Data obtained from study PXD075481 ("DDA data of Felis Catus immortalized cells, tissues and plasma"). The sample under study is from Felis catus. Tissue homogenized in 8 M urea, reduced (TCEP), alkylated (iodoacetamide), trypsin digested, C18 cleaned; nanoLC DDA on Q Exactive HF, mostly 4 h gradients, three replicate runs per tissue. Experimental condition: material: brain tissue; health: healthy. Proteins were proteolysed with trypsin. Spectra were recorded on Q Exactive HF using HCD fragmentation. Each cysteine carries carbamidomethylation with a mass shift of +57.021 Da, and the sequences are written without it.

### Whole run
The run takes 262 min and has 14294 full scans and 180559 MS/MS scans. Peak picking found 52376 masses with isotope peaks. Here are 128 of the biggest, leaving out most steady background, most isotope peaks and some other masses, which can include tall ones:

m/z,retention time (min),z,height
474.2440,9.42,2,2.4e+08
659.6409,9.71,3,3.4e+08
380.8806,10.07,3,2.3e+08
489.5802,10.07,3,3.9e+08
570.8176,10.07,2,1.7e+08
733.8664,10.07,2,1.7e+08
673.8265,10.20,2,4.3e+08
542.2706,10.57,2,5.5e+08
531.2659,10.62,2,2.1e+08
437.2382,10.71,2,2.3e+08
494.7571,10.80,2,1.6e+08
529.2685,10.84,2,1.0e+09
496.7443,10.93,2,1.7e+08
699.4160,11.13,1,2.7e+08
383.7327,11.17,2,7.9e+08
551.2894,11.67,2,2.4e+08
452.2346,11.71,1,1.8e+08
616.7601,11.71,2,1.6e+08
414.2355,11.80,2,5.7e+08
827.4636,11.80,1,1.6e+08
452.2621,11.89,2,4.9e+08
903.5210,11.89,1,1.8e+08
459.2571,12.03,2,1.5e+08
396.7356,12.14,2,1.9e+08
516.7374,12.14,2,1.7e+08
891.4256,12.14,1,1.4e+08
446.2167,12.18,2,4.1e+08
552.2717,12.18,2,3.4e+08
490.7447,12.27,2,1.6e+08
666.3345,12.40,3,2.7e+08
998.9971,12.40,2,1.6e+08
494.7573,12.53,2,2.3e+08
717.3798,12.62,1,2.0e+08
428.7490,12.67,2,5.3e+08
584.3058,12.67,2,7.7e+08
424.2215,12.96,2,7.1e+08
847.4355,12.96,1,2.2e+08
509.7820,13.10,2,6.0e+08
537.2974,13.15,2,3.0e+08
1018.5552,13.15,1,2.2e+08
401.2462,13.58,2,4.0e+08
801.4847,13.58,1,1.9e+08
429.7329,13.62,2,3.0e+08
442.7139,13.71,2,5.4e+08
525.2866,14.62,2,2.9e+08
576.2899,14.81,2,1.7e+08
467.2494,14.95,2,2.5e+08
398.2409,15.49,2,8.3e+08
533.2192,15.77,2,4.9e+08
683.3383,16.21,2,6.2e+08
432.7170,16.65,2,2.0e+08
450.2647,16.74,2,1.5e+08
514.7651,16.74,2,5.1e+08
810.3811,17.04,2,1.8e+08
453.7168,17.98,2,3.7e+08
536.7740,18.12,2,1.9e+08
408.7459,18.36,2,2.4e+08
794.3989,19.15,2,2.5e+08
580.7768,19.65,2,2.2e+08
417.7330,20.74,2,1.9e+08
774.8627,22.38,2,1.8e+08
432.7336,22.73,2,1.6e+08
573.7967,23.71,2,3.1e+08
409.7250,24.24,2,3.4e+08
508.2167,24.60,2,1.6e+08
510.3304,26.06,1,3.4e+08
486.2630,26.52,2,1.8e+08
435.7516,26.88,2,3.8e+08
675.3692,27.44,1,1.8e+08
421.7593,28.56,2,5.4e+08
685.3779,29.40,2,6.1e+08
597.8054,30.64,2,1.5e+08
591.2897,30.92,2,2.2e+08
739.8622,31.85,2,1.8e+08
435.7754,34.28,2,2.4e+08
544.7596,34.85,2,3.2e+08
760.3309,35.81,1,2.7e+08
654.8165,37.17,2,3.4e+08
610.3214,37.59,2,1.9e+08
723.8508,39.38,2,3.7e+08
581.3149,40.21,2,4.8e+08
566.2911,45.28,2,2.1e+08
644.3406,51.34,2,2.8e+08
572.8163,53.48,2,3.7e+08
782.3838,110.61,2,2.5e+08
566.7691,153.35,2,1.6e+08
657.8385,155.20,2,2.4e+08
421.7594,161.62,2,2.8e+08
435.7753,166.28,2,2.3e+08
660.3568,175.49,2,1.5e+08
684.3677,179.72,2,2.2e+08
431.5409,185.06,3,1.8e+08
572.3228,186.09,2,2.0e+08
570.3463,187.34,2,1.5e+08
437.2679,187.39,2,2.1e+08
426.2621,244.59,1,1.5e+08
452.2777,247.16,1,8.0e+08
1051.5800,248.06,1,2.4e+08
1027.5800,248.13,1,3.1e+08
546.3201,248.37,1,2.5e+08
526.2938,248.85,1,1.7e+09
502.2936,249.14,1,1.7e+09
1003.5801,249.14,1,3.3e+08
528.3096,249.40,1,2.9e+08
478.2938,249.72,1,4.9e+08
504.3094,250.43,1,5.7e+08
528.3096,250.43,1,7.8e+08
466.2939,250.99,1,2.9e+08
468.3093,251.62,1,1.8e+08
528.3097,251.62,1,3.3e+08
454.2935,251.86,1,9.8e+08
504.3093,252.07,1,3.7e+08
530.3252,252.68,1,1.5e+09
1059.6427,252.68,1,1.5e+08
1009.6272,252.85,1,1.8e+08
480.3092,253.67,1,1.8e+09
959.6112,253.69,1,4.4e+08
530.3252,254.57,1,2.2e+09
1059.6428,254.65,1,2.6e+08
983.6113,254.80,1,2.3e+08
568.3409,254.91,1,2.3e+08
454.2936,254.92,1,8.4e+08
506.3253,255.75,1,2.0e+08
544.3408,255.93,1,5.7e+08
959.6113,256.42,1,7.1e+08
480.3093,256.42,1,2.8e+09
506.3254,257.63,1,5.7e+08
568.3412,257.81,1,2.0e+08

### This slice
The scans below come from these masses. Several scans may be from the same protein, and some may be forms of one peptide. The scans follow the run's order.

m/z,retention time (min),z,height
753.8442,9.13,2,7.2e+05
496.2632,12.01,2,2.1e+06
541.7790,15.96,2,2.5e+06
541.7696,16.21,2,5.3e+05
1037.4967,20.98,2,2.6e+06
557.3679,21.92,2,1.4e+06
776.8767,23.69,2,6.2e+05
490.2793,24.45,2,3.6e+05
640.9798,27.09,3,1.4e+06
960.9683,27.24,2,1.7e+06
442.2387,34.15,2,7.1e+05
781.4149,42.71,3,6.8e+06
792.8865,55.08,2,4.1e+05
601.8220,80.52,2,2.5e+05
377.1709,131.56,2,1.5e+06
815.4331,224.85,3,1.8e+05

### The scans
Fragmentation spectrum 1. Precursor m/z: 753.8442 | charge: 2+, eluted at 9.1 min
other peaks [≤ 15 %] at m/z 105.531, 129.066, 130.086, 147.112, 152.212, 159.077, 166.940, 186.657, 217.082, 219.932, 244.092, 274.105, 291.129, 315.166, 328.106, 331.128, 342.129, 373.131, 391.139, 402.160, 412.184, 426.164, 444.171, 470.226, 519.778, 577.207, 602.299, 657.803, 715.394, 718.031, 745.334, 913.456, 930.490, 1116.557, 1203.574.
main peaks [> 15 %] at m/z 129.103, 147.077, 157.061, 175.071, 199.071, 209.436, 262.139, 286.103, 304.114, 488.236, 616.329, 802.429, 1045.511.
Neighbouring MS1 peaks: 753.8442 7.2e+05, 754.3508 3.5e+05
Proposed peptides:
  SSESADQSVKPEDK | confident, 99%
From: Family with sequence similarity 114 member A2 (FAM114A2, A0ABI7X1I5)
Marked peaks: 129.10 is y1-18 | 130.09 is y1-17 | 147.08 is a2 | 147.11 is y1 | 157.06 is b2-18 | 159.08 is internal-SA | 175.07 is b2 | 199.07 is internal-SE-18 | 217.08 is internal-SE | 244.09 is internal-DQ | 262.14 is y2 | 274.11 is internal-SAD | 286.10 is b3-18 | 304.11 is b3 | 315.17 is internal-QSV | 342.13 is internal-PED | 373.13 is b4-18 | 391.14 is b4 | 402.16 is internal-SADQ | 444.17 is b5-18 | 470.23 is y4-18 | 488.24 is y4 | 577.21 is b6 | 602.30 is y11^2 | 616.33 is y5 | 657.80 is y12-18^2 | 715.39 is y6 | 745.33 is parent-17^2 | 802.43 is y7 | 913.46 is y8-17 | 930.49 is y8 | 1045.51 is y9 | 1116.56 is y10 | 1203.57 is y11

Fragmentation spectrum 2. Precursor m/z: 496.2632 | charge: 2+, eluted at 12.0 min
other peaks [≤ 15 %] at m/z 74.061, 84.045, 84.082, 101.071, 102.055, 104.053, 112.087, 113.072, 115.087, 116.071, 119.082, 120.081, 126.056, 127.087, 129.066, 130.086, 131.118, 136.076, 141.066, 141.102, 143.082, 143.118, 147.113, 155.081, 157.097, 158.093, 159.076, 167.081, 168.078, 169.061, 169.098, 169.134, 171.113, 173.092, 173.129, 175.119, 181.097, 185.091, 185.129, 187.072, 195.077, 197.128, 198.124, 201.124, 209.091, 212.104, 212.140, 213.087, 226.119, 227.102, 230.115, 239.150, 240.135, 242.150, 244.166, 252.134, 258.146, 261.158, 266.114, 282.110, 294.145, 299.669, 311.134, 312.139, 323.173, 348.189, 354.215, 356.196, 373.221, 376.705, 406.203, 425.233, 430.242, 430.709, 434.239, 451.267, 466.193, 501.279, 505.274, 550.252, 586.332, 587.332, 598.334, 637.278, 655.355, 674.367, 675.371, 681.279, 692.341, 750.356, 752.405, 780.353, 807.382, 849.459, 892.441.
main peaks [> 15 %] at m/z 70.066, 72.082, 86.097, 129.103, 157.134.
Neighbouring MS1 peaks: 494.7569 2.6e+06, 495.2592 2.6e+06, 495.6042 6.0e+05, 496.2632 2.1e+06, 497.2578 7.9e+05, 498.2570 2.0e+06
Proposed peptides:
  ALGISSDSNK | confident, 99%
From: non-specific serine/threonine protein kinase (TRIO, A0ABI7XXH6)
Marked peaks: 84.08 is immonium K-17 | 86.10 is immonium L/I | 129.10 is y1-18 | 130.09 is y1-17 | 147.11 is y1 | 157.13 is a2 | 185.13 is b2 | 240.14 is internal-GIS-18 | 242.15 is b3 | 258.15 is internal-GIS | 261.16 is y2 | 348.19 is y3 | 550.25 is y5 | 637.28 is y6 | 750.36 is y7 | 807.38 is y8

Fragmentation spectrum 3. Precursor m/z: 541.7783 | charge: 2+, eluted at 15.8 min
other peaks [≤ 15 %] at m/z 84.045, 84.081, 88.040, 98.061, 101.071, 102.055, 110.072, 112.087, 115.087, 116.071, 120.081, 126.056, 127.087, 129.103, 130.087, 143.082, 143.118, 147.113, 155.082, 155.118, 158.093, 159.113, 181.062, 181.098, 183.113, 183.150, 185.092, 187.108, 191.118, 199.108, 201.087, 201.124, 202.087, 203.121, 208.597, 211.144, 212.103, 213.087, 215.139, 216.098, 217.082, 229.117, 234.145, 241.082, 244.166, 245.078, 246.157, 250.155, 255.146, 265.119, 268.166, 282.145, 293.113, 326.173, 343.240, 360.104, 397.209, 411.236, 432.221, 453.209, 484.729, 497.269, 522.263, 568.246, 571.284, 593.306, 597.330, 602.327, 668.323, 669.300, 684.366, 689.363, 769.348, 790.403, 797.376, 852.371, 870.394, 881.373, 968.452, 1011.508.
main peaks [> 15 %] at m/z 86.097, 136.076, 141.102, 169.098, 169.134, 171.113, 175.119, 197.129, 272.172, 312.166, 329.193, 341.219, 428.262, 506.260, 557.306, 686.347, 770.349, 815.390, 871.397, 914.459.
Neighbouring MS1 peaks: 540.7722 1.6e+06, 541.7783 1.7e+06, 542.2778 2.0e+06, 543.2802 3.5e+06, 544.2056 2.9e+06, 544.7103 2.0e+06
Proposed peptides:
  APVEEEVGPR | confident, 99%
From: Calmodulin regulated spectrin associated protein family member 3 (CAMSAP3, A0ABI8ACZ9)
Marked peaks: 84.05 is immonium E-18 | 102.06 is immonium E | 112.09 is immonium R-17 | 127.09 is internal-GP-28 | 141.10 is a2 | 155.08 is internal-GP | 158.09 is y1-17 | 169.10 is b2 | 169.13 is internal-PV-28 | 175.12 is y1 | 197.13 is internal-PV | 201.12 is internal-VE-28 | 229.12 is internal-VE | 250.16 is b3-18 | 255.15 is y2-17 | 268.17 is b3 | 272.17 is y2 | 312.17 is y3-17 | 326.17 is internal-PVE | 329.19 is y3 | 397.21 is b4 | 411.24 is y4-17 | 428.26 is y4 | 506.26 is y9^2 | 557.31 is y5 | 686.35 is y6 | 797.38 is y7-18 | 815.39 is y7 | 914.46 is y8 | 1011.51 is y9

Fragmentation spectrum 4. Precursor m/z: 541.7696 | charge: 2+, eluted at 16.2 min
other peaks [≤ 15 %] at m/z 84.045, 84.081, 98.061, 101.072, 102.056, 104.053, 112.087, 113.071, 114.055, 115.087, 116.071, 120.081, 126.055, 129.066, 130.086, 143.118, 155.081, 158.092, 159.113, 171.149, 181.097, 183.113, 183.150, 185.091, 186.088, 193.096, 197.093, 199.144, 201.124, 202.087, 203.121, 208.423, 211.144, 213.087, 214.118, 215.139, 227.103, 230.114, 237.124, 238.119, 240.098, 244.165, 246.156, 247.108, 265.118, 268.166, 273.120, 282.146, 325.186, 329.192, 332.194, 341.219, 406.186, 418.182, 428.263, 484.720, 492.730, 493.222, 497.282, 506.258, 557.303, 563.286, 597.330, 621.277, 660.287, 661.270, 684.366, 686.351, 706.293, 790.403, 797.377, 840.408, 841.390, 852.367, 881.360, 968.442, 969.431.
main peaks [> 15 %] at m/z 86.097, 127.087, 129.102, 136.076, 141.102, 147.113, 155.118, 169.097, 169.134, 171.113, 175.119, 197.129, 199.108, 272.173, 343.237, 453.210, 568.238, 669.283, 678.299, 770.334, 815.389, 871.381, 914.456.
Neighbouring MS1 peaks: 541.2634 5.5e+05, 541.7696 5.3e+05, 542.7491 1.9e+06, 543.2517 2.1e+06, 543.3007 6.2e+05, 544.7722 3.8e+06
Same precursor as scan 3 and at about the same time. Recurring here: that scan's y2, y3, y4, y5, y6, y7, y8 and y9^2.
Proposed peptides:
  APVEEEVGPR | probable, 90%
From: Calmodulin regulated spectrin associated protein family member 3 (CAMSAP3, A0ABI8ACZ9)
Marked peaks: 84.05 is immonium E-18 | 102.06 is immonium E | 112.09 is immonium R-17 | 141.10 is a2 | 158.09 is y1-17 | 169.10 is b2 | 175.12 is y1 | 268.17 is b3 | 272.17 is y2 | 329.19 is y3 | 428.26 is y4 | 506.26 is y9^2 | 557.30 is y5 | 686.35 is y6 | 797.38 is y7-18 | 815.39 is y7 | 914.46 is y8

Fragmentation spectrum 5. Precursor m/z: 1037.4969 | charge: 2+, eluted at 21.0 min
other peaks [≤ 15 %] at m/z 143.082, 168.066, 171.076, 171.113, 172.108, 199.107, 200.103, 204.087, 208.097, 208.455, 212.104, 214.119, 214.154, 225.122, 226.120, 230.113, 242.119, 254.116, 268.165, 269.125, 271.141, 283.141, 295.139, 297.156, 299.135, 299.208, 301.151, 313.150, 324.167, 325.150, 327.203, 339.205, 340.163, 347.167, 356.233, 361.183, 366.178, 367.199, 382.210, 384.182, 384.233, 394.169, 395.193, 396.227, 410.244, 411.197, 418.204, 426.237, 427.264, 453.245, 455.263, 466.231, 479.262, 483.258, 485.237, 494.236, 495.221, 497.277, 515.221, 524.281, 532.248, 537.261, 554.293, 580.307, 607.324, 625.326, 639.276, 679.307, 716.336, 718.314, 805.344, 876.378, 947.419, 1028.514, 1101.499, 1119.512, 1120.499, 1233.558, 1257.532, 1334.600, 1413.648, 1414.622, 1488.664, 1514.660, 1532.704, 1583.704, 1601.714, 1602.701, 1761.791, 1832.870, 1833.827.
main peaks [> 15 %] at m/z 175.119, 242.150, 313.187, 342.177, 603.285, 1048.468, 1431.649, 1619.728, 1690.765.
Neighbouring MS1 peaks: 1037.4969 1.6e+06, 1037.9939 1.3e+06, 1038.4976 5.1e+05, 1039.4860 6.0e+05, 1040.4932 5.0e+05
Proposed peptides:
  IQAAASTPTNATAASDANAGDR | confident, 99%
From: Glycogen synthase kinase-3 beta (GSK3B, A0ABI7YD29)
Marked peaks: 143.08 is internal-AA | 171.11 is internal-TP-28 | 172.11 is internal-QA-28 | 175.12 is y1 | 199.11 is internal-TP | 200.10 is internal-QA | 212.10 is internal-AAS-18 | 214.12 is internal-AAA | 214.15 is a2 | 225.12 is b2-17 | 230.11 is internal-AAS | 242.15 is b2 | 271.14 is internal-QAA | 295.14 is internal-PTN-18 | 301.15 is internal-AAAS | 313.15 is internal-PTN | 313.19 is b3 | 342.18 is internal-QAAA | 347.17 is y3 | 367.20 is b4-17 | 418.20 is y4 | 427.26 is a5 | 455.26 is b5 | 485.24 is internal-PTNAT | 515.22 is y5-17 | 524.28 is b6-18 | 532.25 is y5 | 603.29 is y6 | 625.33 is b7-18 | 716.34 is y15^2 | 718.31 is y7 | 805.34 is y8 | 876.38 is y9 | 947.42 is y10 | 1048.47 is y11 | 1101.50 is y12-18 | 1119.51 is y12 | 1233.56 is y13 | 1334.60 is y14 | 1413.65 is y15-18 | 1414.62 is y15-17 | 1431.65 is y15 | 1532.70 is y16 | 1601.71 is y17-18 | 1602.70 is y17-17 | 1619.73 is y17 | 1690.77 is y18 | 1761.79 is y19

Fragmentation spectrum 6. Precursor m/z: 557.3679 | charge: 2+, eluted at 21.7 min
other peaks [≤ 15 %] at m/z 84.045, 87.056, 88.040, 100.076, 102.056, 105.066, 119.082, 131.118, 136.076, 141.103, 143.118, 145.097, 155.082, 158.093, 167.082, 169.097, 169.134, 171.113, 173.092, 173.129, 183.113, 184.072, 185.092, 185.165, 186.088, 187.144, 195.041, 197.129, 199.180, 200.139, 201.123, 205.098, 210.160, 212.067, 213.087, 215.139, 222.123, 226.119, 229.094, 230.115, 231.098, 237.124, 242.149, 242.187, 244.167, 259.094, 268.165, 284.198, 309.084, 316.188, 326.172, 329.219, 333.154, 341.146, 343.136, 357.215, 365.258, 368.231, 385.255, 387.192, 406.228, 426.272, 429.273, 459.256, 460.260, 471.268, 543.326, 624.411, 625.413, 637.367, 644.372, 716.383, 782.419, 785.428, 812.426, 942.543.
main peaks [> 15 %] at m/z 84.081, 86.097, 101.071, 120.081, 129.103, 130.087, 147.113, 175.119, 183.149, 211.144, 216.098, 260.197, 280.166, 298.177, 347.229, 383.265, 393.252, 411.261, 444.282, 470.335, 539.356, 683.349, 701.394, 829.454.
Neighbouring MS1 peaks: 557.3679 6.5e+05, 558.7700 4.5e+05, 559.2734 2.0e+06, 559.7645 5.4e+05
Proposed peptides:
  TLTKIPSLIK | possible, 50%
From: HEAT repeat-containing protein 1 (HEATR1, A0ABI7XI41), if the peptide is right
Marked peaks: 84.08 is immonium K-17 | 86.10 is immonium L/I | 129.10 is y1-18 | 130.09 is y1-17 | 147.11 is y1 | 187.14 is a2 | 197.13 is b2-18 | 215.14 is b2 | 242.19 is y2-18 | 260.20 is y2 | 298.18 is b3-18 | 316.19 is b3 | 411.26 is internal-IPSL | 426.27 is b4-18 | 444.28 is b4 | 539.36 is b5-18

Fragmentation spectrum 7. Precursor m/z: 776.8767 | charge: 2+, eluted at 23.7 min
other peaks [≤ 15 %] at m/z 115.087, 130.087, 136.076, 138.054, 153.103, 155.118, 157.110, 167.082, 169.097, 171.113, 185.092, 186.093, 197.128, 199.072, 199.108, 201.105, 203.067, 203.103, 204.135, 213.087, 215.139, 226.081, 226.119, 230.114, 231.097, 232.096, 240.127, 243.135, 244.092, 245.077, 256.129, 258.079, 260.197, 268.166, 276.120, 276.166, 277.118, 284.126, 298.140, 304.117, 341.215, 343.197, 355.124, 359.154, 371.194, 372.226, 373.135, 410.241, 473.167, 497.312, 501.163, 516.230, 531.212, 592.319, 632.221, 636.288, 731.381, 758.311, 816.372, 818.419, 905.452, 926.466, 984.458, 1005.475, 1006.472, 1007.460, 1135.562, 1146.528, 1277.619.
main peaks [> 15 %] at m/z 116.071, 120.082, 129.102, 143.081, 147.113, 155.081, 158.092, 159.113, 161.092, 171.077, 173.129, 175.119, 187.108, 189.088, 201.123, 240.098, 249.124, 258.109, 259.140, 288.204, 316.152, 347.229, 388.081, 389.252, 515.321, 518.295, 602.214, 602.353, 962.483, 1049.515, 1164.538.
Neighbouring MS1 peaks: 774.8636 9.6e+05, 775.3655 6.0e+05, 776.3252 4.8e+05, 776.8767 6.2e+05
Proposed peptides:
  STSIDSGSSESPASLK | confident, 99%
From: Intersectin 1 (ITSN1, A0ABI7YSG7)
Marked peaks: 129.10 is y1-18 | 130.09 is y1-17 | 147.11 is y1 | 161.09 is a2 | 171.08 is b2-18 | 189.09 is b2 | 256.13 is internal-SPA | 258.11 is b3-18 | 260.20 is y2 | 276.12 is b3 | 298.14 is internal-SID-18 | 316.15 is internal-SID | 347.23 is y3 | 371.19 is b4-18 | 497.31 is y5-18 | 515.32 is y5 | 602.35 is y6 | 818.42 is y8 | 905.45 is y9 | 962.48 is y10 | 1049.52 is y11 | 1146.53 is y12-18 | 1164.54 is y12 | 1277.62 is y13

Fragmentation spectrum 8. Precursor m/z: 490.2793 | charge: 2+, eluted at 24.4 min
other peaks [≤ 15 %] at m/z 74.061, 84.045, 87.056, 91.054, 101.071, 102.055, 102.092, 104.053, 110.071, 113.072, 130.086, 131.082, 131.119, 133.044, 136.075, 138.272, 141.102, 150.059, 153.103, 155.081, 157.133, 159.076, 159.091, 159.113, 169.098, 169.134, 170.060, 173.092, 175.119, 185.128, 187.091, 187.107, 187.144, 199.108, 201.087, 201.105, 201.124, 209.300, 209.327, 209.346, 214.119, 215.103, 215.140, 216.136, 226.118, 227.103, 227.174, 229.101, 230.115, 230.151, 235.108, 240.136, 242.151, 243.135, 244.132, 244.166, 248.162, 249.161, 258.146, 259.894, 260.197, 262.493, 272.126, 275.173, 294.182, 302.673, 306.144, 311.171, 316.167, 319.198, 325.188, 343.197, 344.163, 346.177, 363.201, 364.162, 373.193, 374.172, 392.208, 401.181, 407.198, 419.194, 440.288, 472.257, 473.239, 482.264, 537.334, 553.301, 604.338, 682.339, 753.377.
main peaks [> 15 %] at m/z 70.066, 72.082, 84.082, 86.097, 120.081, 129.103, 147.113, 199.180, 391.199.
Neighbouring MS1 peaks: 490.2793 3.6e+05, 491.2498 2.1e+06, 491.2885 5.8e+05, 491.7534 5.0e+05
Proposed peptides:
  LIAEAYATK | confident, 99%
From: Tetratricopeptide repeat protein 7 N-terminal domain-containing protein (TTC7B, A0ABI7Z9F3)
Marked peaks: 74.06 is immonium T | 84.05 is immonium E-18 | 84.08 is immonium K-17 | 86.10 is immonium L/I | 102.06 is immonium E | 129.10 is y1-18 | 130.09 is y1-17 | 136.08 is immonium Y | 147.11 is y1 | 199.18 is a2 | 227.17 is b2 | 230.15 is y2-18 | 248.16 is y2 | 272.13 is internal-AEA | 306.14 is internal-AYA | 319.20 is y3 | 482.26 is y4 | 553.30 is y5 | 682.34 is y6 | 753.38 is y7

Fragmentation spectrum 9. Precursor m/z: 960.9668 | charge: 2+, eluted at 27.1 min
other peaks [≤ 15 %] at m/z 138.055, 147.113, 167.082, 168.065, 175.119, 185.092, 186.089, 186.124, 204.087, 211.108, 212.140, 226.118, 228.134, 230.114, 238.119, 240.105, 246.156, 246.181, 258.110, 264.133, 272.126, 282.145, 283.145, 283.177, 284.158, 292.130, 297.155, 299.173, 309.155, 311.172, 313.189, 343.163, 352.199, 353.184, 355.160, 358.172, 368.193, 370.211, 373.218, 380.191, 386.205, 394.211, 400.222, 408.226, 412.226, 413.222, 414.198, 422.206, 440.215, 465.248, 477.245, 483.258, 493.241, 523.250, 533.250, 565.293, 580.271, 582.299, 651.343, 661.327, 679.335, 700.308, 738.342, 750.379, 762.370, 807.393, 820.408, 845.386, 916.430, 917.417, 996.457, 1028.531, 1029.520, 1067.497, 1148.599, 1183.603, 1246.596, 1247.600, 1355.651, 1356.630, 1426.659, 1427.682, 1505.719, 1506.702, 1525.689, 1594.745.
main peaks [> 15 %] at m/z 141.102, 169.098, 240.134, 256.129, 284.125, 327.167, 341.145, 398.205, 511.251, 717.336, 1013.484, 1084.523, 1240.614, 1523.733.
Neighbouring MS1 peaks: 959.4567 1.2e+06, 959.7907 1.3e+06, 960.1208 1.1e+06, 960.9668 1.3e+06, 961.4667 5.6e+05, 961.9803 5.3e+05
Proposed peptides:
  ASPAAPADGVAPAQPSCPTR | confident, 98%
From: Calmodulin regulated spectrin associated protein family member 3 (CAMSAP3, A0ABI8ACZ9)
Marked peaks: 141.10 is internal-PA-28 | 167.08 is internal-SP-18 | 169.10 is internal-PA | 175.12 is y1 | 185.09 is internal-SP | 226.12 is internal-QP | 228.13 is a3 | 238.12 is b3-18 | 240.13 is internal-PAA | 256.13 is b3 | 272.13 is internal-DGV | 284.13 is internal-PAD | 297.16 is internal-PAQ | 299.17 is a4 | 309.16 is b4-18 | 311.17 is internal-AAPA | 327.17 is b4 | 341.15 is internal-PADG | 343.16 is internal-ADGV | 355.16 is internal-APAD | 368.19 is internal-APAQ | 370.21 is a5 | 373.22 is y3 | 380.19 is b5-18 | 394.21 is internal-PAQP | 398.21 is b5 | 408.23 is internal-PAAPA | 440.22 is internal-PADGV | 477.25 is b6-18 | 511.25 is internal-PADGVA | 523.25 is internal-PAAPAD | 533.25 is y4 | 700.31 is y6-17 | 717.34 is y6 | 738.34 is b9 | 762.37 is y15^2 | 845.39 is y7 | 916.43 is y8 | 996.46 is y9-17 | 1013.48 is y9 | 1067.50 is y10-17 | 1084.52 is y10 | 1183.60 is y11 | 1240.61 is y12 | 1355.65 is y13 | 1426.66 is y14 | 1505.72 is y15-18 | 1506.70 is y15-17 | 1523.73 is y15 | 1594.75 is y16

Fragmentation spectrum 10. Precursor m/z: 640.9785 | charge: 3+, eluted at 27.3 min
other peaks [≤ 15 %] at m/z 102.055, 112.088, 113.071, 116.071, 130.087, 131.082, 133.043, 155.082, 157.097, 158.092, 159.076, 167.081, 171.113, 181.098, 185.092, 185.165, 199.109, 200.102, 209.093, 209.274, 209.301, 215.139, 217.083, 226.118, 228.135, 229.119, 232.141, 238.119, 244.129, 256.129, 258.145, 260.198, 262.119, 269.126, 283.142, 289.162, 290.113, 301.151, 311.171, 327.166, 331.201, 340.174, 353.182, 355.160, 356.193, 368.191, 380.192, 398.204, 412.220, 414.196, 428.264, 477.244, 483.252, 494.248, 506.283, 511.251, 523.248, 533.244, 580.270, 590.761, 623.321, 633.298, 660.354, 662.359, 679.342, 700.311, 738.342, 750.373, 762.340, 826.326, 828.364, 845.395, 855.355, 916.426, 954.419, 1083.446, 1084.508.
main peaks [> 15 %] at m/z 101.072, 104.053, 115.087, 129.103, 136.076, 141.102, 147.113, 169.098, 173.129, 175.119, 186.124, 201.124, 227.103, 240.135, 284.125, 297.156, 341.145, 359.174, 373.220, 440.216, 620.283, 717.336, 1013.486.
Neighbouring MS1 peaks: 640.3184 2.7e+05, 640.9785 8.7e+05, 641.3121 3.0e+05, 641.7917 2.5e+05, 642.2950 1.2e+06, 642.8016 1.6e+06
The same neutral mass as scan 9, in a different charge state and at about the same time. Shared peaks include that scan's b5, b9, y1, y3, y6, y7, y8 and y9.
Proposed peptides:
  ASPAAPADGVAPAQPSCPTR | confident, 99%
From: Calmodulin regulated spectrin associated protein family member 3 (CAMSAP3, A0ABI8ACZ9)
Marked peaks: 101.07 is immonium Q | 112.09 is immonium R-17 | 131.08 is a2 | 133.04 is immonium C(cam) | 158.09 is y1-17 | 159.08 is b2 | 175.12 is y1 | 228.14 is a3 | 238.12 is b3-18 | 240.14 is internal-PAA | 256.13 is b3 | 284.13 is internal-PAD | 297.16 is internal-PAQ | 311.17 is internal-AAPA | 327.17 is b4 | 341.15 is internal-PADG | 355.16 is internal-APAD | 356.19 is y3-17 | 359.17 is y6^2 | 368.19 is internal-APAQ | 373.22 is y3 | 380.19 is b5-18 | 398.20 is b5 | 414.20 is y7-18^2 | 440.22 is internal-PADGV | 477.24 is b6-18 | 511.25 is internal-PADGVA | 523.25 is internal-PAAPAD | 620.28 is y5 | 700.31 is y6-17 | 717.34 is y6 | 738.34 is b9 | 828.36 is y7-17 | 845.40 is y7 | 916.43 is y8 | 1013.49 is y9

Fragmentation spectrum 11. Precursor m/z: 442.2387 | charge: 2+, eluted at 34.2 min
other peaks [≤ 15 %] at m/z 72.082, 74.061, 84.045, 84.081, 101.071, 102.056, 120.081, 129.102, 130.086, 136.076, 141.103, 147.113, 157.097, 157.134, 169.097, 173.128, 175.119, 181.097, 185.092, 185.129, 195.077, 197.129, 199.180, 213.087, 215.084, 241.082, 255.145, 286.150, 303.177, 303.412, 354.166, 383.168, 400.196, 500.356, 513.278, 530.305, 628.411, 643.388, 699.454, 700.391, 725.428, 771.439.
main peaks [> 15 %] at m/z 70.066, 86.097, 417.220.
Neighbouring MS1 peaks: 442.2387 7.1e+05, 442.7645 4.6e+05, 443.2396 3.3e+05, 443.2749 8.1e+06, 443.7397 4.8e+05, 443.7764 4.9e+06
Proposed peptides:
  (pyro)-QELLNQR | confident, 99%
From: Intersectin 1 (ITSN1, A0ABI7YSG7)
Marked peaks: 84.05 is a1 | 86.10 is immonium L/I | 101.07 is immonium Q | 102.06 is immonium E | 175.12 is y1 | 213.09 is a2 | 241.08 is b2 | 286.15 is y2-17 | 303.18 is y2 | 354.17 is b3 | 400.20 is y3-17 | 417.22 is y3 | 513.28 is y4-17 | 530.31 is y4 | 643.39 is y5

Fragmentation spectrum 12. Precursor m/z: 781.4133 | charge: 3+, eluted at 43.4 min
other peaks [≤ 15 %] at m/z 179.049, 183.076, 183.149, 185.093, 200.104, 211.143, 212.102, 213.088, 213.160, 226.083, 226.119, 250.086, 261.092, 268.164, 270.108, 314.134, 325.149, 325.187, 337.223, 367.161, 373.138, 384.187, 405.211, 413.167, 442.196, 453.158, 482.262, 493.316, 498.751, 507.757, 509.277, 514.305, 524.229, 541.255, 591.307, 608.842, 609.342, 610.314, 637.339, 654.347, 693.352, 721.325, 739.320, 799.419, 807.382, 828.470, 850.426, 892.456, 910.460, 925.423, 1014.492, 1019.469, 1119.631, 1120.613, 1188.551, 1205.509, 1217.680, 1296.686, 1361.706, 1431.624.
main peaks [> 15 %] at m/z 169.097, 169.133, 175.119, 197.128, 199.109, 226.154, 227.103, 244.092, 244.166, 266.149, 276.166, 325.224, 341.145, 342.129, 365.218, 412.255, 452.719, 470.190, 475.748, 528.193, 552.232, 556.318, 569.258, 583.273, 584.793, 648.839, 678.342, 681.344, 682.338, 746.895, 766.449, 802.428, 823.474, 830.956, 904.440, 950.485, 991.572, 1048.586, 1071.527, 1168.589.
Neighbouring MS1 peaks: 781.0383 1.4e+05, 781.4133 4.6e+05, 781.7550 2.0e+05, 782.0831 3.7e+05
Proposed peptides:
  IPENEVPAPVKPGPDTTSTPAPK | confident, 99%
From: Intersectin 1 (ITSN1, A0ABI7YSG7)
Marked peaks: 183.15 is a2 | 211.14 is b2 | 226.15 is y2-18 | 244.17 is y2 | 266.15 is internal-PAP | 268.16 is internal-VPA | 270.11 is internal-GPD | 314.13 is internal-PDT | 325.22 is internal-PVK | 341.15 is internal-PEN | 365.22 is internal-VPAP | 367.16 is internal-PGPD | 412.26 is y4 | 470.19 is internal-PENE | 498.75 is y10-18^2 | 507.76 is y10^2 | 569.26 is internal-PENEV | 583.27 is b5 | 584.79 is y12^2 | 648.84 is y13^2 | 654.35 is a6 | 682.34 is b6 | 746.90 is y15^2 | 802.43 is y8 | 830.96 is y17^2 | 850.43 is b8 | 1014.49 is y10 | 1071.53 is y11 | 1168.59 is y12 | 1296.69 is y13
Probably mixed in: GETGPAGPAGPIGPVGAR, 2+, precursor 780.91. Ions: 175.12 is y1 | 556.32 is y6 | 823.47 is y9 | 991.57 is y11 | 1048.59 is y12

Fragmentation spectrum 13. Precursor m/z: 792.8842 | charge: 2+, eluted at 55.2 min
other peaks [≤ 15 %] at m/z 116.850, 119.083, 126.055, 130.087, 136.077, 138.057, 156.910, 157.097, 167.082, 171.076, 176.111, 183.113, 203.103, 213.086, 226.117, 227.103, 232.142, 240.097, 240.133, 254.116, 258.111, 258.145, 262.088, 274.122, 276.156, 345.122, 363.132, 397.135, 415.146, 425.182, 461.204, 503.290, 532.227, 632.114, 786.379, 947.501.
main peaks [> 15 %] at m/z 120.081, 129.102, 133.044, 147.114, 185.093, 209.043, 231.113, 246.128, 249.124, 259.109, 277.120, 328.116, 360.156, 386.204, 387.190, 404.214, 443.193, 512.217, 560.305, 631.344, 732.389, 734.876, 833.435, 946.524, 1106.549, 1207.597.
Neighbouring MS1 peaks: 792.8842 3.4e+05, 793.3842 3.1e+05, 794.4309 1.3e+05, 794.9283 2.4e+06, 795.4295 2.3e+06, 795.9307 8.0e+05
Proposed peptides:
  EFTTCLTTAGVQEK | confident, 99%
From: Family with sequence similarity 114 member A2 (FAM114A2, A0ABI7X1I5)
Marked peaks: 120.08 is immonium F | 129.10 is y1-18 | 130.09 is y1-17 | 133.04 is immonium C(cam) | 147.11 is y1 | 157.10 is internal-GV | 185.09 is internal-TT-18 | 203.10 is internal-TT | 240.10 is internal-QE-18 | 246.13 is internal-CL-28 | 249.12 is a2 | 258.11 is internal-QE | 258.15 is y2-18 | 259.11 is b2-18 | 262.09 is internal-TC | 274.12 is internal-CL | 276.16 is y2 | 277.12 is b2 | 345.12 is internal-TTC-18 | 360.16 is b3-18 | 363.13 is internal-TTC | 386.20 is y3-18 | 387.19 is y3-17 | 404.21 is y3 | 461.20 is b4-18 | 503.29 is y4 | 560.31 is y5 | 631.34 is y6 | 732.39 is y7 | 833.44 is y8 | 946.52 is y9 | 1106.55 is y10 | 1207.60 is y11

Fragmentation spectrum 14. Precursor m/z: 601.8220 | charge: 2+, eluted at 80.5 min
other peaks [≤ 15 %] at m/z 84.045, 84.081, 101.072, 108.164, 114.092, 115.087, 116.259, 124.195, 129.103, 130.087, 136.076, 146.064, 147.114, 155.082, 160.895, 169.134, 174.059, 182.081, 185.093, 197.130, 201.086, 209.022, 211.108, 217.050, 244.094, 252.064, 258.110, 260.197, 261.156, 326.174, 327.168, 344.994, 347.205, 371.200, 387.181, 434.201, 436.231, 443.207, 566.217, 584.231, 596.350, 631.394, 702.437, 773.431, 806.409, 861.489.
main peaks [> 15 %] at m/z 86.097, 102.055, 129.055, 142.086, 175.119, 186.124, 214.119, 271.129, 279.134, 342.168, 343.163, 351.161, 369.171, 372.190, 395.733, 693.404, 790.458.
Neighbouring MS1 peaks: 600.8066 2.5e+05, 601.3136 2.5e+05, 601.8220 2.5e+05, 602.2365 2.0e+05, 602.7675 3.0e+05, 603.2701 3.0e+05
Proposed peptides:
  (ac)-VEAAPPGPGPLR | likely, 80%
From: Calmodulin regulated spectrin associated protein family member 3 (CAMSAP3, A0ABI8ACZ9), if the peptide is right
Marked peaks: 84.05 is immonium E-18 | 86.10 is immonium L/I | 102.06 is immonium E | 114.09 is a1 | 142.09 is b1 | 155.08 is internal-PG | 175.12 is y1 | 201.09 is internal-EA | 271.13 is b2 | 342.17 is b3 | 347.21 is y7^2 | 395.73 is y8^2 | 596.35 is y6 | 693.40 is y7 | 773.43 is y8-17 | 790.46 is y8 | 861.49 is y9

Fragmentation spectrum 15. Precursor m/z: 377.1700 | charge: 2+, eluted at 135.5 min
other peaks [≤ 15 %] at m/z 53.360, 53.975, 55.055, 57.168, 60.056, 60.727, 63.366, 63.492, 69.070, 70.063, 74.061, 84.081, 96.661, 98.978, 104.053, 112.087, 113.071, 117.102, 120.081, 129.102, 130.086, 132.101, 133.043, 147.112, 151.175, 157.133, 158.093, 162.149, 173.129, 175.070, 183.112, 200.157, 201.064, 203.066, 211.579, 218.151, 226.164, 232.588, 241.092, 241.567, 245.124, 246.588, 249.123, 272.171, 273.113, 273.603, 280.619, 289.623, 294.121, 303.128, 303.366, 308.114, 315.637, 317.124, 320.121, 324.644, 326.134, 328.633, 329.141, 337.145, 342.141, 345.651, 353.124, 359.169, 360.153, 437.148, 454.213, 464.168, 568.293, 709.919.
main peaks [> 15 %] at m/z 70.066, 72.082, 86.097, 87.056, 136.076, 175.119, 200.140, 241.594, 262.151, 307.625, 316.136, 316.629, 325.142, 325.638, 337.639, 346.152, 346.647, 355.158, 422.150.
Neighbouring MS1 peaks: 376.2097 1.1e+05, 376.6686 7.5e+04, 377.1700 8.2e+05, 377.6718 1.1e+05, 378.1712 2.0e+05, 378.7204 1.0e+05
Proposed peptides: no confident match

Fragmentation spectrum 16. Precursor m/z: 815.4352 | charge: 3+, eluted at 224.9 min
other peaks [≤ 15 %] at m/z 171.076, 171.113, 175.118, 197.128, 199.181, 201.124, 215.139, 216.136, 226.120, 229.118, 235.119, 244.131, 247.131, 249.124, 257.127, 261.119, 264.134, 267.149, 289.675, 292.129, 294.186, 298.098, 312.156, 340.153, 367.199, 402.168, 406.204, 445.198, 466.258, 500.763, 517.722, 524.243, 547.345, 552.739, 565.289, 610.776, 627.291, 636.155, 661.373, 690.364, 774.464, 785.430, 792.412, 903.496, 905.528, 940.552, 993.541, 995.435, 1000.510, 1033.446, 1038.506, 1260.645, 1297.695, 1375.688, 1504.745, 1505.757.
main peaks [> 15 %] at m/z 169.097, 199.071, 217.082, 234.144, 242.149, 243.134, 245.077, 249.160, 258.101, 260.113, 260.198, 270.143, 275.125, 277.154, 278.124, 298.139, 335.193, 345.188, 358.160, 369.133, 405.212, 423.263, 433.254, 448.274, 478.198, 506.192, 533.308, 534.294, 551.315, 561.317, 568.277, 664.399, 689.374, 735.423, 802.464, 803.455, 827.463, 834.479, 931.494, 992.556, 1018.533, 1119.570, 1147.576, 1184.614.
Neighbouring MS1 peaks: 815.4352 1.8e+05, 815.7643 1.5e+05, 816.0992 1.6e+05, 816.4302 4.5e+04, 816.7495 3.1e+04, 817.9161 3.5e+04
Proposed peptides:
  RYLQQLESEIDELYIQYIK | confident, 99%
From: GB1/RHD3-type G domain-containing protein (ATL1, A0ABI7WNV1)
Marked peaks: 260.20 is y2 | 340.15 is internal-EID-18 | 345.19 is b5^2 | 358.16 is internal-EID | 405.21 is internal-YLQ | 423.26 is y3 | 433.25 is b3 | 466.26 is b7^2 | 500.76 is b8-18^2 | 533.31 is y4-18 | 534.29 is y4-17 | 551.32 is y4 | 561.32 is b4 | 565.29 is b9-18^2 | 568.28 is internal-YIQY | 664.40 is y5 | 689.37 is b5 | 774.46 is a6 | 785.43 is b6-17 | 802.46 is b6 | 827.46 is y6 | 931.49 is b7 | 940.55 is y7 | 1000.51 is b8-18 | 1018.53 is b8 | 1147.58 is b9 | 1184.61 is y9 | 1260.65 is b10 | 1297.70 is y10 | 1375.69 is b11 | 1504.75 is b12 | 1505.76 is b12 iso1

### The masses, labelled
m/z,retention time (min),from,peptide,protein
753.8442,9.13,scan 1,SSESADQSVKPEDK,FAM114A2
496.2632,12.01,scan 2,ALGISSDSNK,TRIO
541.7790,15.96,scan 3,APVEEEVGPR,CAMSAP3
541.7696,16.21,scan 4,APVEEEVGPR,CAMSAP3
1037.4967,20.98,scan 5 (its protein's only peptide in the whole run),IQAAASTPTNATAASDANAGDR,GSK3B (rests on one peptide)
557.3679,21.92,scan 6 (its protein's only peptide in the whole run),TLTKIPSLIK (only a guess),"HEATR1, if the peptide is right (rests on one peptide)"
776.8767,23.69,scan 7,STSIDSGSSESPASLK,ITSN1
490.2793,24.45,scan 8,LIAEAYATK,TTC7B
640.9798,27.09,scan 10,ASPAAPADGVAPAQPSCPTR,CAMSAP3
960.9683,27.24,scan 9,ASPAAPADGVAPAQPSCPTR,CAMSAP3
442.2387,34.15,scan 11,(pyro)-QELLNQR,ITSN1
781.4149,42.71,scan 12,IPENEVPAPVKPGPDTTSTPAPK,ITSN1
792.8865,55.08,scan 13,EFTTCLTTAGVQEK,FAM114A2
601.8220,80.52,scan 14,(ac)-VEAAPPGPGPLR (uncertain),"CAMSAP3, if the peptide is right"
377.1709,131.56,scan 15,not assigned,-
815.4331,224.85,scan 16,RYLQQLESEIDELYIQYIK,ATL1

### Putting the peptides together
- Scans 1 and 13: 2 peptides of Family with sequence similarity 114 member A2 (FAM114A2, A0ABI7X1I5). These scans cover residues 97-110 and 509-522 of its 569 residues.
- Scans 3, 4, 9 and 10: 2 peptides of Calmodulin regulated spectrin associated protein family member 3 (CAMSAP3, A0ABI8ACZ9). These scans cover residues 192-211 and 977-986 of its 1262 residues. Scan 14 may belong here too.
- Scans 7, 11 and 12: 3 peptides of Intersectin 1 (ITSN1, A0ABI7YSG7). These scans cover residues 455-461, 804-826 and 976-991 of its 1721 residues.